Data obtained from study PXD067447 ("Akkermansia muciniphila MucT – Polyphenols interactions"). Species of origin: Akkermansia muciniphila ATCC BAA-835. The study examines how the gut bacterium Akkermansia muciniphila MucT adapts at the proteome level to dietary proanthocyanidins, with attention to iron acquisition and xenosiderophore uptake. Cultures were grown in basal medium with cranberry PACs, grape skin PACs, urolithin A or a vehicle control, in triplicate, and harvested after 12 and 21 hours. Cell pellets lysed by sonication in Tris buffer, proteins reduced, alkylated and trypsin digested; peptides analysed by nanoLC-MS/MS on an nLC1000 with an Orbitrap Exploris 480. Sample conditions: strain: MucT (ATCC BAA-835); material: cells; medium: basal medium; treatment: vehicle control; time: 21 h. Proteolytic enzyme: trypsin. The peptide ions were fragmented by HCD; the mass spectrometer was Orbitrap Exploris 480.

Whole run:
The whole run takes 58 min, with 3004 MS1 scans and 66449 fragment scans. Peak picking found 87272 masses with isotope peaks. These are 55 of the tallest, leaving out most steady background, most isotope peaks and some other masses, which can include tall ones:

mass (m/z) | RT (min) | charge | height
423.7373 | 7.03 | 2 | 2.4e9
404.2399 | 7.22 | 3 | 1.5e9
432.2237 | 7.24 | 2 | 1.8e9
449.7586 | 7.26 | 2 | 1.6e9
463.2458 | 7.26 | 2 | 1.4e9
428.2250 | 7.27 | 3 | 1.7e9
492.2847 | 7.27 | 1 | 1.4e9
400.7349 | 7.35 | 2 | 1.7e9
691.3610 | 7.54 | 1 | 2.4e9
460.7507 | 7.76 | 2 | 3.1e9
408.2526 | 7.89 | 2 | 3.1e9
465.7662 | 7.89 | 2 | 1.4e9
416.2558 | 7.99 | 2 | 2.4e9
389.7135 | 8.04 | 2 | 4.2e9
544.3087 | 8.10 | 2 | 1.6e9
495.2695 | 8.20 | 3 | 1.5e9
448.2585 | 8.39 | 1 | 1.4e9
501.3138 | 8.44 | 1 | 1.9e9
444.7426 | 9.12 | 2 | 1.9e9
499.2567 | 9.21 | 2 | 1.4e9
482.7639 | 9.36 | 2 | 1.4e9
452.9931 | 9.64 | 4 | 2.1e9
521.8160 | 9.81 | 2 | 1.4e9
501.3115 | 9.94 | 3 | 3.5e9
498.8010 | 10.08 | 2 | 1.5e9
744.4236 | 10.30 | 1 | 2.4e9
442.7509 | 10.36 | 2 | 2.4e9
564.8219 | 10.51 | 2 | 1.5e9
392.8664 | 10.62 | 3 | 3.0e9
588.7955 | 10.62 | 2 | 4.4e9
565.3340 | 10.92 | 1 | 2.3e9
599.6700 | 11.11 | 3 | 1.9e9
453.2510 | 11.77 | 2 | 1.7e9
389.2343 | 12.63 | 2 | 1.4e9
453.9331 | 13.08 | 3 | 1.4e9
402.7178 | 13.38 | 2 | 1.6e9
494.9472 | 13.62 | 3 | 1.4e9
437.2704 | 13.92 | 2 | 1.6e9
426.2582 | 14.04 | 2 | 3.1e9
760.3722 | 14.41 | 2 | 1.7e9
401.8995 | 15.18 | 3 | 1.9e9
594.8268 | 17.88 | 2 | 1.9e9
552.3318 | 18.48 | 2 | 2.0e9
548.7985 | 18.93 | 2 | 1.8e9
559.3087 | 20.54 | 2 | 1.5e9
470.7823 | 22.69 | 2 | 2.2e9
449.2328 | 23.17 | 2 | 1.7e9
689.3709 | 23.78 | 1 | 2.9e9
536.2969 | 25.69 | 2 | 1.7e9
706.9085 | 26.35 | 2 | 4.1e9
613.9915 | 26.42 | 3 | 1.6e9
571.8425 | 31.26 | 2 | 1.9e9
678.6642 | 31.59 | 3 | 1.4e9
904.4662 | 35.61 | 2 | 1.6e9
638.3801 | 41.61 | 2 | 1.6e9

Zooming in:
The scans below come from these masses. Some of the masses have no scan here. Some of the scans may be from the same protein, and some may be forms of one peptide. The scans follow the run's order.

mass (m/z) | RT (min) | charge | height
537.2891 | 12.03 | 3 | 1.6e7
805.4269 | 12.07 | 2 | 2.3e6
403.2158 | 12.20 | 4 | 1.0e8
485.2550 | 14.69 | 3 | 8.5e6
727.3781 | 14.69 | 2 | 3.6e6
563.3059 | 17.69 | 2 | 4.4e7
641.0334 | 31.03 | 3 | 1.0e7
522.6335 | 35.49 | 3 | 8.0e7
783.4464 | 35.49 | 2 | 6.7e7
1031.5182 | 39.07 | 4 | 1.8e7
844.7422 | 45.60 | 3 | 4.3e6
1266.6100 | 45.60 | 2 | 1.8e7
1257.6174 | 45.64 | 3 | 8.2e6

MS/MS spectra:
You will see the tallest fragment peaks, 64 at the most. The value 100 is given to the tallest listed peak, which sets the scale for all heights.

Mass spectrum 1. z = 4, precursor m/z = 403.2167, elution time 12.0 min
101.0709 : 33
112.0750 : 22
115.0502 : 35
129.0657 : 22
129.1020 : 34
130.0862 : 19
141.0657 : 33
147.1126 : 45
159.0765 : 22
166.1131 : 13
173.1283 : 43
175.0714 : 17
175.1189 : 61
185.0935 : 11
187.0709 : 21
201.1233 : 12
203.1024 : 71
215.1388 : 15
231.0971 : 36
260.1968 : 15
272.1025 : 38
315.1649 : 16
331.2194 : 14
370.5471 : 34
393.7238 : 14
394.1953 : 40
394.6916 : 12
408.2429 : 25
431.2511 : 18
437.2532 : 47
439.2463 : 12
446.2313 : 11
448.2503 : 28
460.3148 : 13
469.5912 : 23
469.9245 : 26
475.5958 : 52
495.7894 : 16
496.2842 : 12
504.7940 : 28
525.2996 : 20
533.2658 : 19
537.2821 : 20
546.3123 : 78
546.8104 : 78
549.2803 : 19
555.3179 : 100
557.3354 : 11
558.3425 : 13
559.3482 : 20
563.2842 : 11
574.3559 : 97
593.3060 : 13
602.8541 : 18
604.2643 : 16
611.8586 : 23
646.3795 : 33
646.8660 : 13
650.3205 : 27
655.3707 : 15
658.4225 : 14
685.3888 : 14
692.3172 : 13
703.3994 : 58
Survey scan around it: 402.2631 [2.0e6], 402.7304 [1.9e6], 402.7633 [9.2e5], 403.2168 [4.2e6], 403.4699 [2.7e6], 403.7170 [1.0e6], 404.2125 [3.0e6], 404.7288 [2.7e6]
Rank 1: GGADSITLHVRGDRR (strong)
From: Pyridoxine 5'-phosphate synthase (pdxJ, B2URE7)
Peak identities: 101.0709 [int(GA-CO)] | 115.0502 [b2] | 129.0657 [int(GA)] | 159.0765 [int(AD-CO)] | 166.1131 [y2++] | 173.1283 [int(SI-CO)] | 175.1189 [y1] | 187.0709 [int(AD)] | 201.1233 [int(SI)] | 215.1388 [int(IT)] | 331.2194 [y2] | 370.5471 [y9+++] | 408.2429 [y10+++] | 437.2532 [y11+++] | 439.2463 [y7-H2O++] | 448.2503 [y7++] | 475.5958 [y12+++] | 495.7894 [y8-H2O++] | 496.2842 [y8-NH3++] | 504.7940 [y8++] | 546.3123 [y9-H2O++] | 546.8104 [y9-NH3++] | 555.3179 [y9++] | 602.8541 [y10-H2O++] | 611.8586 [y10++] | 646.8660 [y11-NH3++] | 655.3707 [y11++]

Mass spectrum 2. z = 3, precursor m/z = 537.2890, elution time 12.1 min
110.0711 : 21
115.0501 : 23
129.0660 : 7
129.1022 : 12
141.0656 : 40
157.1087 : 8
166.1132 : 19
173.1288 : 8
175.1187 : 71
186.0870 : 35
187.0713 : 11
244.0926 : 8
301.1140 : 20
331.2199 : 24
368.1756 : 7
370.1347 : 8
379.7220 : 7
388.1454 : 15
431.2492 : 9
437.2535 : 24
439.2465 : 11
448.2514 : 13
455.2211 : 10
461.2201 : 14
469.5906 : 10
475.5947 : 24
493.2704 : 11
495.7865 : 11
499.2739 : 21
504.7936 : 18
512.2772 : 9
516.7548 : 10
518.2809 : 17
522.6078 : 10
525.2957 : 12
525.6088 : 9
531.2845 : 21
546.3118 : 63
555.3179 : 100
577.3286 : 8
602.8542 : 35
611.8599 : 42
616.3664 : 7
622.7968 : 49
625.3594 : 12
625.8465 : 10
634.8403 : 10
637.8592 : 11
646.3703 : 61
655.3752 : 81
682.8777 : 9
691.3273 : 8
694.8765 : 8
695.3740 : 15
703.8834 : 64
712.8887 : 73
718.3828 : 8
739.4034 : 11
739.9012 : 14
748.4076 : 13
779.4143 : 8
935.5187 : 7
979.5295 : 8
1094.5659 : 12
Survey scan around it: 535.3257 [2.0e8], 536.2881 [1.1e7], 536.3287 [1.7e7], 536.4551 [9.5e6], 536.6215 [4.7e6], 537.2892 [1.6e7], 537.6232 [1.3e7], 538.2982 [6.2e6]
Same neutral mass as scan 1, in a different charge state and at about the same time. Recurring here: that scan's y2, y2++, y7++, y8++, y9++, y10++, y11++ and y12+++.
Rank 1: GGADSITLHVRGDRR (very strong)
From: Pyridoxine 5'-phosphate synthase (pdxJ, B2URE7)
Peak identities: 110.0711 [immonium H] | 115.0501 [b2] | 129.0660 [int(GA)] | 157.1087 [y1-H2O] | 166.1132 [y2++] | 175.1187 [y1] | 186.0870 [b3] | 187.0713 [int(AD)] | 244.0926 [int(GAD)] | 301.1140 [b4] | 331.2199 [y2] | 370.1347 [b5-H2O] | 379.7220 [y6++] | 388.1454 [b5] | 439.2465 [y7-H2O++] | 448.2514 [y7++] | 475.5947 [y12+++] | 495.7865 [y8-H2O++] | 499.2739 [y13+++] | 504.7936 [y8++] | 518.2809 [y14+++] | 531.2845 [prec-H2O+++] | 546.3118 [y9-H2O++] | 555.3179 [y9++] | 602.8542 [y10-H2O++] | 611.8599 [y10++] | 646.3703 [y11-H2O++] | 655.3752 [y11++] | 703.8834 [y12-H2O++] | 712.8887 [y12++] | 739.4034 [y13-H2O++] | 739.9012 [y13-NH3++] | 748.4076 [y13++]

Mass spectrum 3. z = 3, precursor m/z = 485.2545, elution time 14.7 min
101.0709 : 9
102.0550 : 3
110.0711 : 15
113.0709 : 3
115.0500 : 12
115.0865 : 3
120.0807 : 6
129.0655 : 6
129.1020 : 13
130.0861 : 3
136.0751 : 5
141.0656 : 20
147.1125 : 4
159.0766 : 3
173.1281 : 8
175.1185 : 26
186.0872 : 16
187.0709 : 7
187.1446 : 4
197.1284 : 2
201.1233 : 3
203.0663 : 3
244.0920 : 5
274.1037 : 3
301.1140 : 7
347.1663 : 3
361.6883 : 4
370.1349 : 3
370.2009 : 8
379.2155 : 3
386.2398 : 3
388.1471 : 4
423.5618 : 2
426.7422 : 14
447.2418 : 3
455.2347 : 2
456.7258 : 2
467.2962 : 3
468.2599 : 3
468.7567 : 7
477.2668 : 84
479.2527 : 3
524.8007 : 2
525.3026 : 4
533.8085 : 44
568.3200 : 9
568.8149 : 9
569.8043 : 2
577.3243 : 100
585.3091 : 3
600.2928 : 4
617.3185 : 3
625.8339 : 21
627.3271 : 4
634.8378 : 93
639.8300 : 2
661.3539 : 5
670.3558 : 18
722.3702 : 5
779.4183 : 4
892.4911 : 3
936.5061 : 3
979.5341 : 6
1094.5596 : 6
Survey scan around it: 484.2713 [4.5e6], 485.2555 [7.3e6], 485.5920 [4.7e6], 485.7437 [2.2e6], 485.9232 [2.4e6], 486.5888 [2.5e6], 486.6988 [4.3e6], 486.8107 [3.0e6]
Against scan 1, this peptide measures about 156.10 Da lighter. Shared peaks include that scan's b2 and y1. Moved by the same mass, divided by the ion's charge: that scan's y7++ to 370.2009 (y6++ here), y8++ to 426.7422 (y7++ here), y9++ to 477.2668 (y8++ here), y10++ to 533.8085 (y9++ here), y11++ to 577.3243 (y10++ here).
Rank 1: GGADSITLHVRGDR (very strong)
From: Pyridoxine 5'-phosphate synthase (pdxJ, B2URE7)
Peak identities: 101.0709 [int(GA-CO)] | 110.0711 [immonium H] | 115.0500 [b2] | 129.0655 [int(GA)] | 159.0766 [int(AD-CO)] | 173.1281 [int(SI-CO)] | 175.1185 [y1] | 186.0872 [b3] | 187.0709 [int(AD)] | 201.1233 [int(SI)] | 203.0663 [int(DS)] | 244.0920 [int(GAD)] | 274.1037 [int(ADS)] | 301.1140 [b4] | 347.1663 [y3] | 361.6883 [y6-NH3++] | 370.1349 [b5-H2O] | 370.2009 [y6++] | 388.1471 [b5] | 423.5618 [y11+++] | 426.7422 [y7++] | 447.2418 [y12+++] | 468.2599 [y8-H2O++] | 468.7567 [y8-NH3++] | 477.2668 [y8++] | 479.2527 [prec-H2O+++] | 524.8007 [y9-H2O++] | 533.8085 [y9++] | 568.3200 [y10-H2O++] | 568.8149 [y10-NH3++] | 577.3243 [y10++] | 585.3091 [y5-NH3] | 625.8339 [y11-H2O++] | 634.8378 [y11++] | 661.3539 [y12-H2O++] | 670.3558 [y12++] | 722.3702 [y6-NH3] | 936.5061 [y8-NH3]

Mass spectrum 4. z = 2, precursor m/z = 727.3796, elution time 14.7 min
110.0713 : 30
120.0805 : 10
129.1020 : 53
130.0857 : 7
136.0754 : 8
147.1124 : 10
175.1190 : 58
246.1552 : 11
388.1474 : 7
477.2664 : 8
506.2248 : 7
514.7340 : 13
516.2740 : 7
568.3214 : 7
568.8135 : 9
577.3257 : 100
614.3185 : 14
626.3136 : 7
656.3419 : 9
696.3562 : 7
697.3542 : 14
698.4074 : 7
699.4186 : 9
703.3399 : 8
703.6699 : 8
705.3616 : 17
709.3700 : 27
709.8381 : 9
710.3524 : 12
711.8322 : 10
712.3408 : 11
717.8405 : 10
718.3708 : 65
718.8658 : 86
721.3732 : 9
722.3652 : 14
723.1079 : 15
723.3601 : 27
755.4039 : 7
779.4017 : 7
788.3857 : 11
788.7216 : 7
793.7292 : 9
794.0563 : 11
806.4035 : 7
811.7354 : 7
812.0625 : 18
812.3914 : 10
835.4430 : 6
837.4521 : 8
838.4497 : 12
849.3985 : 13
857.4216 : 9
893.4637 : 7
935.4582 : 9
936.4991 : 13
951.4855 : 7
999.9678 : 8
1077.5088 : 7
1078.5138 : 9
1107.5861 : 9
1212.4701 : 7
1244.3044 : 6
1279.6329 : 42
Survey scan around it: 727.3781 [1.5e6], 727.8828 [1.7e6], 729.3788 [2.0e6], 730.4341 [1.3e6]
Same neutral mass as scan 3, in a different charge state and at about the same time. The peaks in common include scan 3's b5, y1, y8++ and y10++.
Rank 1: GGADSITLHVRGDR (strong)
From: Pyridoxine 5'-phosphate synthase (pdxJ, B2URE7)
Peak identities: 110.0713 [immonium H] | 175.1190 [y1] | 388.1474 [b5] | 477.2664 [y8++] | 568.3214 [y10-H2O++] | 568.8135 [y10-NH3++] | 577.3257 [y10++] | 697.3542 [b8-H2O] | 718.3708 [prec-H2O++] | 718.8658 [prec-NH3++] | 721.3732 [y6-H2O] | 722.3652 [y6-NH3] | 835.4430 [y7-NH3] | 936.4991 [y8-NH3] | 951.4855 [b10] | 1107.5861 [b11] | 1279.6329 [b13]

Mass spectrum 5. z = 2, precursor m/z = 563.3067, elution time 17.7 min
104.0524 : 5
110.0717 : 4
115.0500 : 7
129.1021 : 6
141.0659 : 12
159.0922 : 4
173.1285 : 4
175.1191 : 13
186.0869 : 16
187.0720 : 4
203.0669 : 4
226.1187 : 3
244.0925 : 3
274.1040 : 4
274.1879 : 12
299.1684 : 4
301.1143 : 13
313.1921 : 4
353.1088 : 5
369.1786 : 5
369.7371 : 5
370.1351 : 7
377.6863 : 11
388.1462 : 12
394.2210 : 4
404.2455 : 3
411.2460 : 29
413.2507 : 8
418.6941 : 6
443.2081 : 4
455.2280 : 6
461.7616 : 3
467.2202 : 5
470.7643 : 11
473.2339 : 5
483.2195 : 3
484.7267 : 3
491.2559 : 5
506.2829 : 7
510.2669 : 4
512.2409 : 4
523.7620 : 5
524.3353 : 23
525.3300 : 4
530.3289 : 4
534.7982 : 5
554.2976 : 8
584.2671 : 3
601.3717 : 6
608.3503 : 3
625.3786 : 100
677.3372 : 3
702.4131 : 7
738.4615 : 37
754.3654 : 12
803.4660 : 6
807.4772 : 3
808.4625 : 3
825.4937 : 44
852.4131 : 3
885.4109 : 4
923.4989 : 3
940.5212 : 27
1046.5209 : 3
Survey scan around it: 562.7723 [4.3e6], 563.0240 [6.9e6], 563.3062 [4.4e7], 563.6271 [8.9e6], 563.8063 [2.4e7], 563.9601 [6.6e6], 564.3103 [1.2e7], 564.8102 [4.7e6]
Compared with scan 3, the neutral mass is about 328.14 Da lighter. Shared peaks include that scan's b2, b3, b4, b5 and y1. Shifted by that mass, divided by the ion's charge: that scan's y8++ to 313.1921 (y5++ here), y9++ to 369.7371 (y6++ here), y10++ to 413.2507 (y7++ here), y11++ to 470.7643 (y8++ here), y12++ to 506.2829 (y9++ here).
Rank 1: GGADSITLHVR (very strong)
From: Pyridoxine 5'-phosphate synthase (pdxJ, B2URE7)
Peak identities: 110.0717 [immonium H] | 115.0500 [b2] | 175.1191 [y1] | 186.0869 [b3] | 187.0720 [int(AD)] | 203.0669 [int(DS)] | 244.0925 [int(GAD)] | 274.1040 [int(ADS)] | 274.1879 [y2] | 301.1143 [b4] | 313.1921 [y5++] | 369.7371 [y6++] | 370.1351 [b5-H2O] | 388.1462 [b5] | 394.2210 [y3-NH3] | 404.2455 [y7-H2O++] | 411.2460 [y3] | 413.2507 [y7++] | 461.7616 [y8-H2O++] | 470.7643 [y8++] | 483.2195 [b6-H2O] | 506.2829 [y9++] | 524.3353 [y4] | 534.7982 [y10++] | 554.2976 [prec-H2O++] | 584.2671 [b7-H2O] | 608.3503 [y5-NH3] | 625.3786 [y5] | 738.4615 [y6] | 807.4772 [y7-H2O] | 808.4625 [y7-NH3] | 825.4937 [y7] | 852.4131 [b9] | 923.4989 [y8-NH3] | 940.5212 [y8]

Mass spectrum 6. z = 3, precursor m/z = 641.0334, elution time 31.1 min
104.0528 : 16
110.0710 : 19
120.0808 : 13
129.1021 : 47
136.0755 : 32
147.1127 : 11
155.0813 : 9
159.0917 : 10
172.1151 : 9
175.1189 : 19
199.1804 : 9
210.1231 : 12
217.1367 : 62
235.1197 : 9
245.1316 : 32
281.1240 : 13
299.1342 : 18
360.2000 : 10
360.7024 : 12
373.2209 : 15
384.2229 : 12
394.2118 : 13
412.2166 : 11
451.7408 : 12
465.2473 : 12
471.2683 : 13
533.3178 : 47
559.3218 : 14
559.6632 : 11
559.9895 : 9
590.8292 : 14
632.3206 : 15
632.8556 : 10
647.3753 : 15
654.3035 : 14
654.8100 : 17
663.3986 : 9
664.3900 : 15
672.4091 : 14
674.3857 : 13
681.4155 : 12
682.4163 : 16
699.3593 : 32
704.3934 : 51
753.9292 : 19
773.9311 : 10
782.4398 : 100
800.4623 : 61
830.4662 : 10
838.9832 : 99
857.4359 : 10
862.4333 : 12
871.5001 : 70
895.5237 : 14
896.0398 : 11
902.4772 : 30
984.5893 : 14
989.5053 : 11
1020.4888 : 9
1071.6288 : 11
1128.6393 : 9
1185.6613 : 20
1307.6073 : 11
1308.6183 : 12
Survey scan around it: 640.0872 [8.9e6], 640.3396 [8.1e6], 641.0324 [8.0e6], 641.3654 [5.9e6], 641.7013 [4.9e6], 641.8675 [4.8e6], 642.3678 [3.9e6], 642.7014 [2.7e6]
Rank 1: MLLGVNIDHIATLRQAR (very strong)
From: Pyridoxine 5'-phosphate synthase (pdxJ, B2URE7)
Peak identities: 104.0528 [immonium M] | 110.0710 [immonium H] | 175.1189 [y1] | 217.1367 [a2] | 245.1316 [b2] | 384.2229 [int(LGVN)] | 533.3178 [y9++] | 590.8292 [y10++] | 647.3753 [y11++] | 704.3934 [y12++] | 753.9292 [y13++] | 773.9311 [y14-NH3++] | 782.4398 [y14++] | 830.4662 [y15-NH3++] | 838.9832 [y15++] | 895.5237 [y16++]

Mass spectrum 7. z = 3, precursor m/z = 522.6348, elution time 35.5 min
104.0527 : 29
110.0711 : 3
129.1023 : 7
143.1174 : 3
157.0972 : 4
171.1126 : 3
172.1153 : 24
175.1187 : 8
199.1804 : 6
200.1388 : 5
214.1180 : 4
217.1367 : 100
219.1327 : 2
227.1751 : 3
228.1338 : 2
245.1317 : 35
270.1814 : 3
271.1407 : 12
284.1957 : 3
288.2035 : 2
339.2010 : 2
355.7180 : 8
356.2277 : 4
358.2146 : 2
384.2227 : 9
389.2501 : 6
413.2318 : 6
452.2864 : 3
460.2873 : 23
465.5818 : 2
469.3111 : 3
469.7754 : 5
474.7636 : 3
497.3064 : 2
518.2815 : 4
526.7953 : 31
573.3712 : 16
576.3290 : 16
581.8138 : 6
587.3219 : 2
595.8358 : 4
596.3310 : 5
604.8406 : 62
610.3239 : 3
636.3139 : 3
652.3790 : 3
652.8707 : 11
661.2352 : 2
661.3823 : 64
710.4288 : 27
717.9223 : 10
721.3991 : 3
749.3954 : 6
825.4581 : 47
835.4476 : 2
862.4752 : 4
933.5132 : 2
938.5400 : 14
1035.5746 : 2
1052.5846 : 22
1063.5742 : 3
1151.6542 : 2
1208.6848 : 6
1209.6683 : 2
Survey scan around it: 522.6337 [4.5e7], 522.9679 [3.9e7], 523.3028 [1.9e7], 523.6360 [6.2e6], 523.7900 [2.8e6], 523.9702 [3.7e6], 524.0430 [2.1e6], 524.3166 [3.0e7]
Relative to scan 6, this peptide measures about 355.20 Da lighter. Shared peaks include that scan's b2 and y1. Shifted by that mass, divided by the ion's charge: scan 6's y9++ to 355.7180 (y6++ here), y10++ to 413.2318 (y7++ here), y11++ to 469.7754 (y8++ here), y12++ to 526.7953 (y9++ here), y13++ to 576.3290 (y10++ here).
Rank 1: MLLGVNIDHIATLR (very strong)
From: Pyridoxine 5'-phosphate synthase (pdxJ, B2URE7)
Peak identities: 104.0527 [immonium M] | 110.0711 [immonium H] | 129.1023 [int(GV-CO)] | 143.1174 [int(LG-CO)] | 157.0972 [int(GV)] | 171.1126 [int(LG)] | 175.1187 [y1] | 199.1804 [int(LL-CO)] | 200.1388 [int(NI-CO)] | 214.1180 [int(VN)] | 217.1367 [a2] | 227.1751 [int(LL)] | 228.1338 [int(NI)] | 245.1317 [b2] | 270.1814 [int(LGV)] | 271.1407 [int(GVN)] | 284.1957 [int(LLG)] | 288.2035 [y2] | 355.7180 [y6++] | 358.2146 [b3] | 384.2227 [int(LGVN)] | 389.2501 [y3] | 413.2318 [y7++] | 460.2873 [y4] | 469.7754 [y8++] | 518.2815 [y9-NH3++] | 526.7953 [y9++] | 573.3712 [y5] | 576.3290 [y10++] | 595.8358 [y11-H2O++] | 596.3310 [y11-NH3++] | 604.8406 [y11++] | 652.3790 [y12-H2O++] | 652.8707 [y12-NH3++] | 661.3823 [y12++] | 710.4288 [y6] | 717.9223 [y13++] | 825.4581 [y7] | 938.5400 [y8] | 1052.5846 [y9] | 1151.6542 [y10]

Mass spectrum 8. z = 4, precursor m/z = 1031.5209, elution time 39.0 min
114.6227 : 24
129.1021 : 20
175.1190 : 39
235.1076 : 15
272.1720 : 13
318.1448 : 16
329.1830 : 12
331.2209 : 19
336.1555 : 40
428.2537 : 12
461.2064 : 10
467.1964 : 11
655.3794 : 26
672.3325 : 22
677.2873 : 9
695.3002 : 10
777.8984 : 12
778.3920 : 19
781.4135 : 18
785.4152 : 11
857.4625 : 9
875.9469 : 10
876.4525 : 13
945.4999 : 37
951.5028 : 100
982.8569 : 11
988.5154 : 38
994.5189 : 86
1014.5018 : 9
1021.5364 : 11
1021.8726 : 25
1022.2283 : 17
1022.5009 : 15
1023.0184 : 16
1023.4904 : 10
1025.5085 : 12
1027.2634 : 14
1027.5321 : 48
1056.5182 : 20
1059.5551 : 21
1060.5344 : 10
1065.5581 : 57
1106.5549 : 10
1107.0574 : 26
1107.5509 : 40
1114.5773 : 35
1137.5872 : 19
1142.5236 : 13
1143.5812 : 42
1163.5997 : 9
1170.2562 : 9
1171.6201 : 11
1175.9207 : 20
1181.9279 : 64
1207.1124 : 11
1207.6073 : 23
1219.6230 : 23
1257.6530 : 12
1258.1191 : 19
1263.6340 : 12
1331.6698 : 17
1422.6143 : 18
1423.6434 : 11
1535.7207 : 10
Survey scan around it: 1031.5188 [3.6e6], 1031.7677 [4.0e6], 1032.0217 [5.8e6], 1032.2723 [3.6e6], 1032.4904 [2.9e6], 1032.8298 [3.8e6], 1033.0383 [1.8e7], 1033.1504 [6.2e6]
Relative to scan 2, this peptide measures about 2513.21 Da heavier. The peaks in common include that scan's y1, y2 and y11++.
Rank 1: YATMLDSFNVEPSVLDAAYAAQRGGADSITLHVRGDRR (strong)
From: Pyridoxine 5'-phosphate synthase (pdxJ, B2URE7)
Peak identities: 175.1190 [y1] | 235.1076 [b2] | 318.1448 [b3-H2O] | 331.2209 [y2] | 336.1555 [b3] | 461.2064 [int(TMLD)] | 467.1964 [b4] | 655.3794 [y11++] | 695.3002 [b6] | 951.5028 [y27+++] | 994.5189 [y28+++] | 1027.2634 [prec-NH3++++] | 1027.5321 [y29+++] | 1065.5581 [y30+++] | 1114.5773 [y31+++] | 1142.5236 [b10] | 1143.5812 [y32+++] | 1181.9279 [y33+++] | 1207.6073 [b34+++] | 1219.6230 [y34+++]

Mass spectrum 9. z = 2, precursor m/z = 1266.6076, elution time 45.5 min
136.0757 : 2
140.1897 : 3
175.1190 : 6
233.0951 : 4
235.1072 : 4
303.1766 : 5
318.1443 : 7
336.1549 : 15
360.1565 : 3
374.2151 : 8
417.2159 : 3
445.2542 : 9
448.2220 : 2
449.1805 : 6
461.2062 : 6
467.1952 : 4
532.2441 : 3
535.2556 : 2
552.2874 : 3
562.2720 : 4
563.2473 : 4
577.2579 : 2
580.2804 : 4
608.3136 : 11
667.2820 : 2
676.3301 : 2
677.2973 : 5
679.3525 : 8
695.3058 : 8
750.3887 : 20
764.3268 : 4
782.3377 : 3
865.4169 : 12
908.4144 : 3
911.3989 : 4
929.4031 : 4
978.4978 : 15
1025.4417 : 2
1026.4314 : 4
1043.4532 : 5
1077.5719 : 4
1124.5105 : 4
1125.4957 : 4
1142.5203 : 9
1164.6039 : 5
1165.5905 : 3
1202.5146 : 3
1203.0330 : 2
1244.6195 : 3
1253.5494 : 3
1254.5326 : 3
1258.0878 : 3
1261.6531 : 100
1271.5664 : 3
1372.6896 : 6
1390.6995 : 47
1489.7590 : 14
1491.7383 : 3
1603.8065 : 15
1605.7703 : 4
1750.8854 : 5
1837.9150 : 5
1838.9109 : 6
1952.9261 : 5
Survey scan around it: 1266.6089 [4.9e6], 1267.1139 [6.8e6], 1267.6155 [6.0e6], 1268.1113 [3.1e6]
Relative to scan 8, this peptide measures about 1590.85 Da lighter. Recurring here: scan 8's b2, b3, b4, b6, b10 and y1.
Rank 1: YATMLDSFNVEPSVLDAAYAAQR (very strong)
From: Pyridoxine 5'-phosphate synthase (pdxJ, B2URE7)
Peak identities: 136.0757 [immonium Y] | 175.1190 [y1] | 233.0951 [int(TM)] | 235.1072 [b2] | 303.1766 [y2] | 318.1443 [b3-H2O] | 336.1549 [b3] | 360.1565 [int(MLD)] | 374.2151 [y3] | 417.2159 [int(ATML)] | 445.2542 [y4] | 448.2220 [int(SFNV)] | 449.1805 [b4-H2O] | 461.2062 [int(TMLD)] | 467.1952 [b4] | 552.2874 [a5] | 562.2720 [b5-H2O] | 580.2804 [b5] | 608.3136 [y5] | 677.2973 [b6-H2O] | 679.3525 [y6] | 695.3058 [b6] | 750.3887 [y7] | 764.3268 [b7-H2O] | 782.3377 [b7] | 865.4169 [y8] | 911.3989 [b8-H2O] | 929.4031 [b8] | 978.4978 [y9] | 1025.4417 [b9-H2O] | 1026.4314 [b9-NH3] | 1043.4532 [b9] | 1077.5719 [y10] | 1124.5105 [b10-H2O] | 1125.4957 [b10-NH3] | 1142.5203 [b10] | 1164.6039 [y11] | 1244.6195 [y12-NH3] | 1253.5494 [b11-H2O] | 1254.5326 [b11-NH3] | 1258.0878 [prec-NH3++] | 1261.6531 [y12] | 1271.5664 [b11] | 1372.6896 [y13-H2O] | 1390.6995 [y13] | 1489.7590 [y14] | 1603.8065 [y15] | 1750.8854 [y16] | 1837.9150 [y17] | 1838.9109 [y17 13C] | 1952.9261 [y18]

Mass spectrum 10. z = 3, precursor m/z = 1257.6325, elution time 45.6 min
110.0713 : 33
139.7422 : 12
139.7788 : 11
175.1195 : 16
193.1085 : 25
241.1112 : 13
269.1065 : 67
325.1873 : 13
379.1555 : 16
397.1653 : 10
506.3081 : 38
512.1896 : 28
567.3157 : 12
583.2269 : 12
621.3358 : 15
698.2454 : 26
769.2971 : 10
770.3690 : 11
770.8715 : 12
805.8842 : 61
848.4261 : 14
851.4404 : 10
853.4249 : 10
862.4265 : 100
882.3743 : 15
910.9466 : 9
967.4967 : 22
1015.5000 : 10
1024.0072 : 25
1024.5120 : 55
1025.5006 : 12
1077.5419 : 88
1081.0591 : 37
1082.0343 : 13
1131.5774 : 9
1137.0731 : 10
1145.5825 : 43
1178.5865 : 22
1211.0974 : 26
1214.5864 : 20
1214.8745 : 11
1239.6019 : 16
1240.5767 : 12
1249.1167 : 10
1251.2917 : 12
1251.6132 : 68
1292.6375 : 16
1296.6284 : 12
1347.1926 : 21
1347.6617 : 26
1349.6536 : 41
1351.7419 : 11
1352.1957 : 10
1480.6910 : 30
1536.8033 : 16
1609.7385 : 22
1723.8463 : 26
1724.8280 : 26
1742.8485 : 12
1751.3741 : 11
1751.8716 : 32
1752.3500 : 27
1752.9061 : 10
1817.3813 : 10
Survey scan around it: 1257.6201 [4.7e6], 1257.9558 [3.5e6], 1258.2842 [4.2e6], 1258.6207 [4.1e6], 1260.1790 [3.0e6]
Rank 1: HMQDADALSVRESVALPLNLEMGNTPEMVDFALR selected as M+1 (strong)
From: Pyridoxine 5'-phosphate synthase (pdxJ, B2URE7)
Peak identities: 110.0713 [immonium H] | 175.1195 [y1] | 241.1112 [a2] | 269.1065 [b2] | 325.1873 [int(PLN)] | 379.1555 [b3-H2O] | 397.1653 [b3] | 506.3081 [y4] | 512.1896 [b4] | 567.3157 [int(PLNLE)] | 583.2269 [b5] | 621.3358 [y5] | 769.2971 [b7] | 770.3690 [b14++] | 770.8715 [b14++ 13C] | 805.8842 [b15++] | 851.4404 [y7] | 853.4249 [b16-H2O++] | 862.4265 [b16++] | 882.3743 [b8] | 910.9466 [b17++] | 967.4967 [b18++] | 1015.5000 [b19-H2O++] | 1024.0072 [y18++] | 1024.5120 [b19++] | 1077.5419 [y9] | 1081.0591 [b20++] | 1137.0731 [b21-NH3++] | 1145.5825 [b21++] | 1178.5865 [y10] | 1211.0974 [b22++] | 1239.6019 [b23++] | 1251.2917 [prec-H2O+++] | 1251.6132 [prec-NH3+++] | 1292.6375 [y11] | 1296.6284 [b24++] | 1349.6536 [y12] | 1480.6910 [y13] | 1536.8033 [y28++] | 1609.7385 [y14] | 1723.8463 [b16] | 1742.8485 [y32-NH3++] | 1751.3741 [y32++] | 1751.8716 [y32++ 13C]

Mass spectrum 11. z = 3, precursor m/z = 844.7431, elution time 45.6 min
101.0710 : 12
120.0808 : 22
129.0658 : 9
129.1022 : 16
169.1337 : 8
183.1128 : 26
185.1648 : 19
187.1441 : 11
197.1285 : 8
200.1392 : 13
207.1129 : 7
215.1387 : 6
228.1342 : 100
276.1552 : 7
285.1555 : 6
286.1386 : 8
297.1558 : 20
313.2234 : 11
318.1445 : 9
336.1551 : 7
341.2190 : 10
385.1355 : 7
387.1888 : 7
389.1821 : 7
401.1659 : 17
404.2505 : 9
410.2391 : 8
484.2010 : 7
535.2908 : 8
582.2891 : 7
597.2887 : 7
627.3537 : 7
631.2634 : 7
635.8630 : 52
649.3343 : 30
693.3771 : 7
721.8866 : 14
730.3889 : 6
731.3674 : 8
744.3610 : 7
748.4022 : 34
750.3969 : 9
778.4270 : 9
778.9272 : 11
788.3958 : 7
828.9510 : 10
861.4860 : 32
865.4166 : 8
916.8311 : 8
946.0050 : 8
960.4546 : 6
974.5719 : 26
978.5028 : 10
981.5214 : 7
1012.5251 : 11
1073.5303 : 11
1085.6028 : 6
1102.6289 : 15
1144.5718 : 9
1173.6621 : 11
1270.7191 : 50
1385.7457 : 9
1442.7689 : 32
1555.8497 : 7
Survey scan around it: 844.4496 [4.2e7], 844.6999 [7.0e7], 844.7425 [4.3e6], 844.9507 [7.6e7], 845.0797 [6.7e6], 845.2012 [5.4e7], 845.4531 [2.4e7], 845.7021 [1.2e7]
The same neutral mass as scan 9, in a different charge state and at about the same time. Shared peaks include that scan's b3, y7, y8 and y9.
Rank 1: YATMLDSFNVEPSVLDAAYAAQR (weak)
From: Pyridoxine 5'-phosphate synthase (pdxJ, B2URE7), if the peptide is right
Peak identities: 101.0710 [immonium Q] | 120.0808 [immonium F] | 207.1129 [a2] | 318.1445 [b3-H2O] | 336.1551 [b3] | 750.3969 [y7] | 865.4166 [y8] | 978.5028 [y9]
Probably mixed in: GAVIGDDPVFSKNIASFTIGDPAQLLVNMKEK/4 at m/z 844.45, with 129.0658 [b2] | 228.1342 [b3] | 276.1552 [y2] | 341.2190 [b4] | 404.2505 [y3] | 535.2908 [y4] | 649.3343 [y5] | 748.4022 [y6] | 861.4860 [y7] | 974.5719 [y8] | 1102.6289 [y9] | 1173.6621 [y10] | 1270.7191 [y11] | 1385.7457 [y12] | 1442.7689 [y13] | 1555.8497 [y14]

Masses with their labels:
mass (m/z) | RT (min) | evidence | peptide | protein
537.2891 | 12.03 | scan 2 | GGADSITLHVRGDRR | pdxJ
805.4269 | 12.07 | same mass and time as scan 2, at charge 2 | GGADSITLHVRGDRR | pdxJ
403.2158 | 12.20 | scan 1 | GGADSITLHVRGDRR | pdxJ
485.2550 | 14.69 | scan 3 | GGADSITLHVRGDR | pdxJ
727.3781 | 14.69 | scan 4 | GGADSITLHVRGDR | pdxJ
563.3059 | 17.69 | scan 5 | GGADSITLHVR | pdxJ
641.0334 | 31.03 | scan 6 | MLLGVNIDHIATLRQAR | pdxJ
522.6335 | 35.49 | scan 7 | MLLGVNIDHIATLR | pdxJ
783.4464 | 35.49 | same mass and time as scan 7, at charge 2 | MLLGVNIDHIATLR | pdxJ
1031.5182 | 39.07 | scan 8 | YATMLDSFNVEPSVLDAAYAAQRGGADSITLHVRGDRR | pdxJ
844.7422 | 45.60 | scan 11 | YATMLDSFNVEPSVLDAAYAAQR (uncertain) | pdxJ, if the peptide is right
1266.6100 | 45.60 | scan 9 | YATMLDSFNVEPSVLDAAYAAQR | pdxJ
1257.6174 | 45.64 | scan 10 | HMQDADALSVRESVALPLNLEMGNTPEMVDFALR selected as M+1 | pdxJ

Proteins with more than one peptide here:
- Scans 1, 2, 3, 4, 5, 6, 7, 8, 9 and 10: 8 peptides of Pyridoxine 5'-phosphate synthase (pdxJ, B2URE7). These scans cover residues 1-89 of its 246 residues. Scan 11 may belong here too.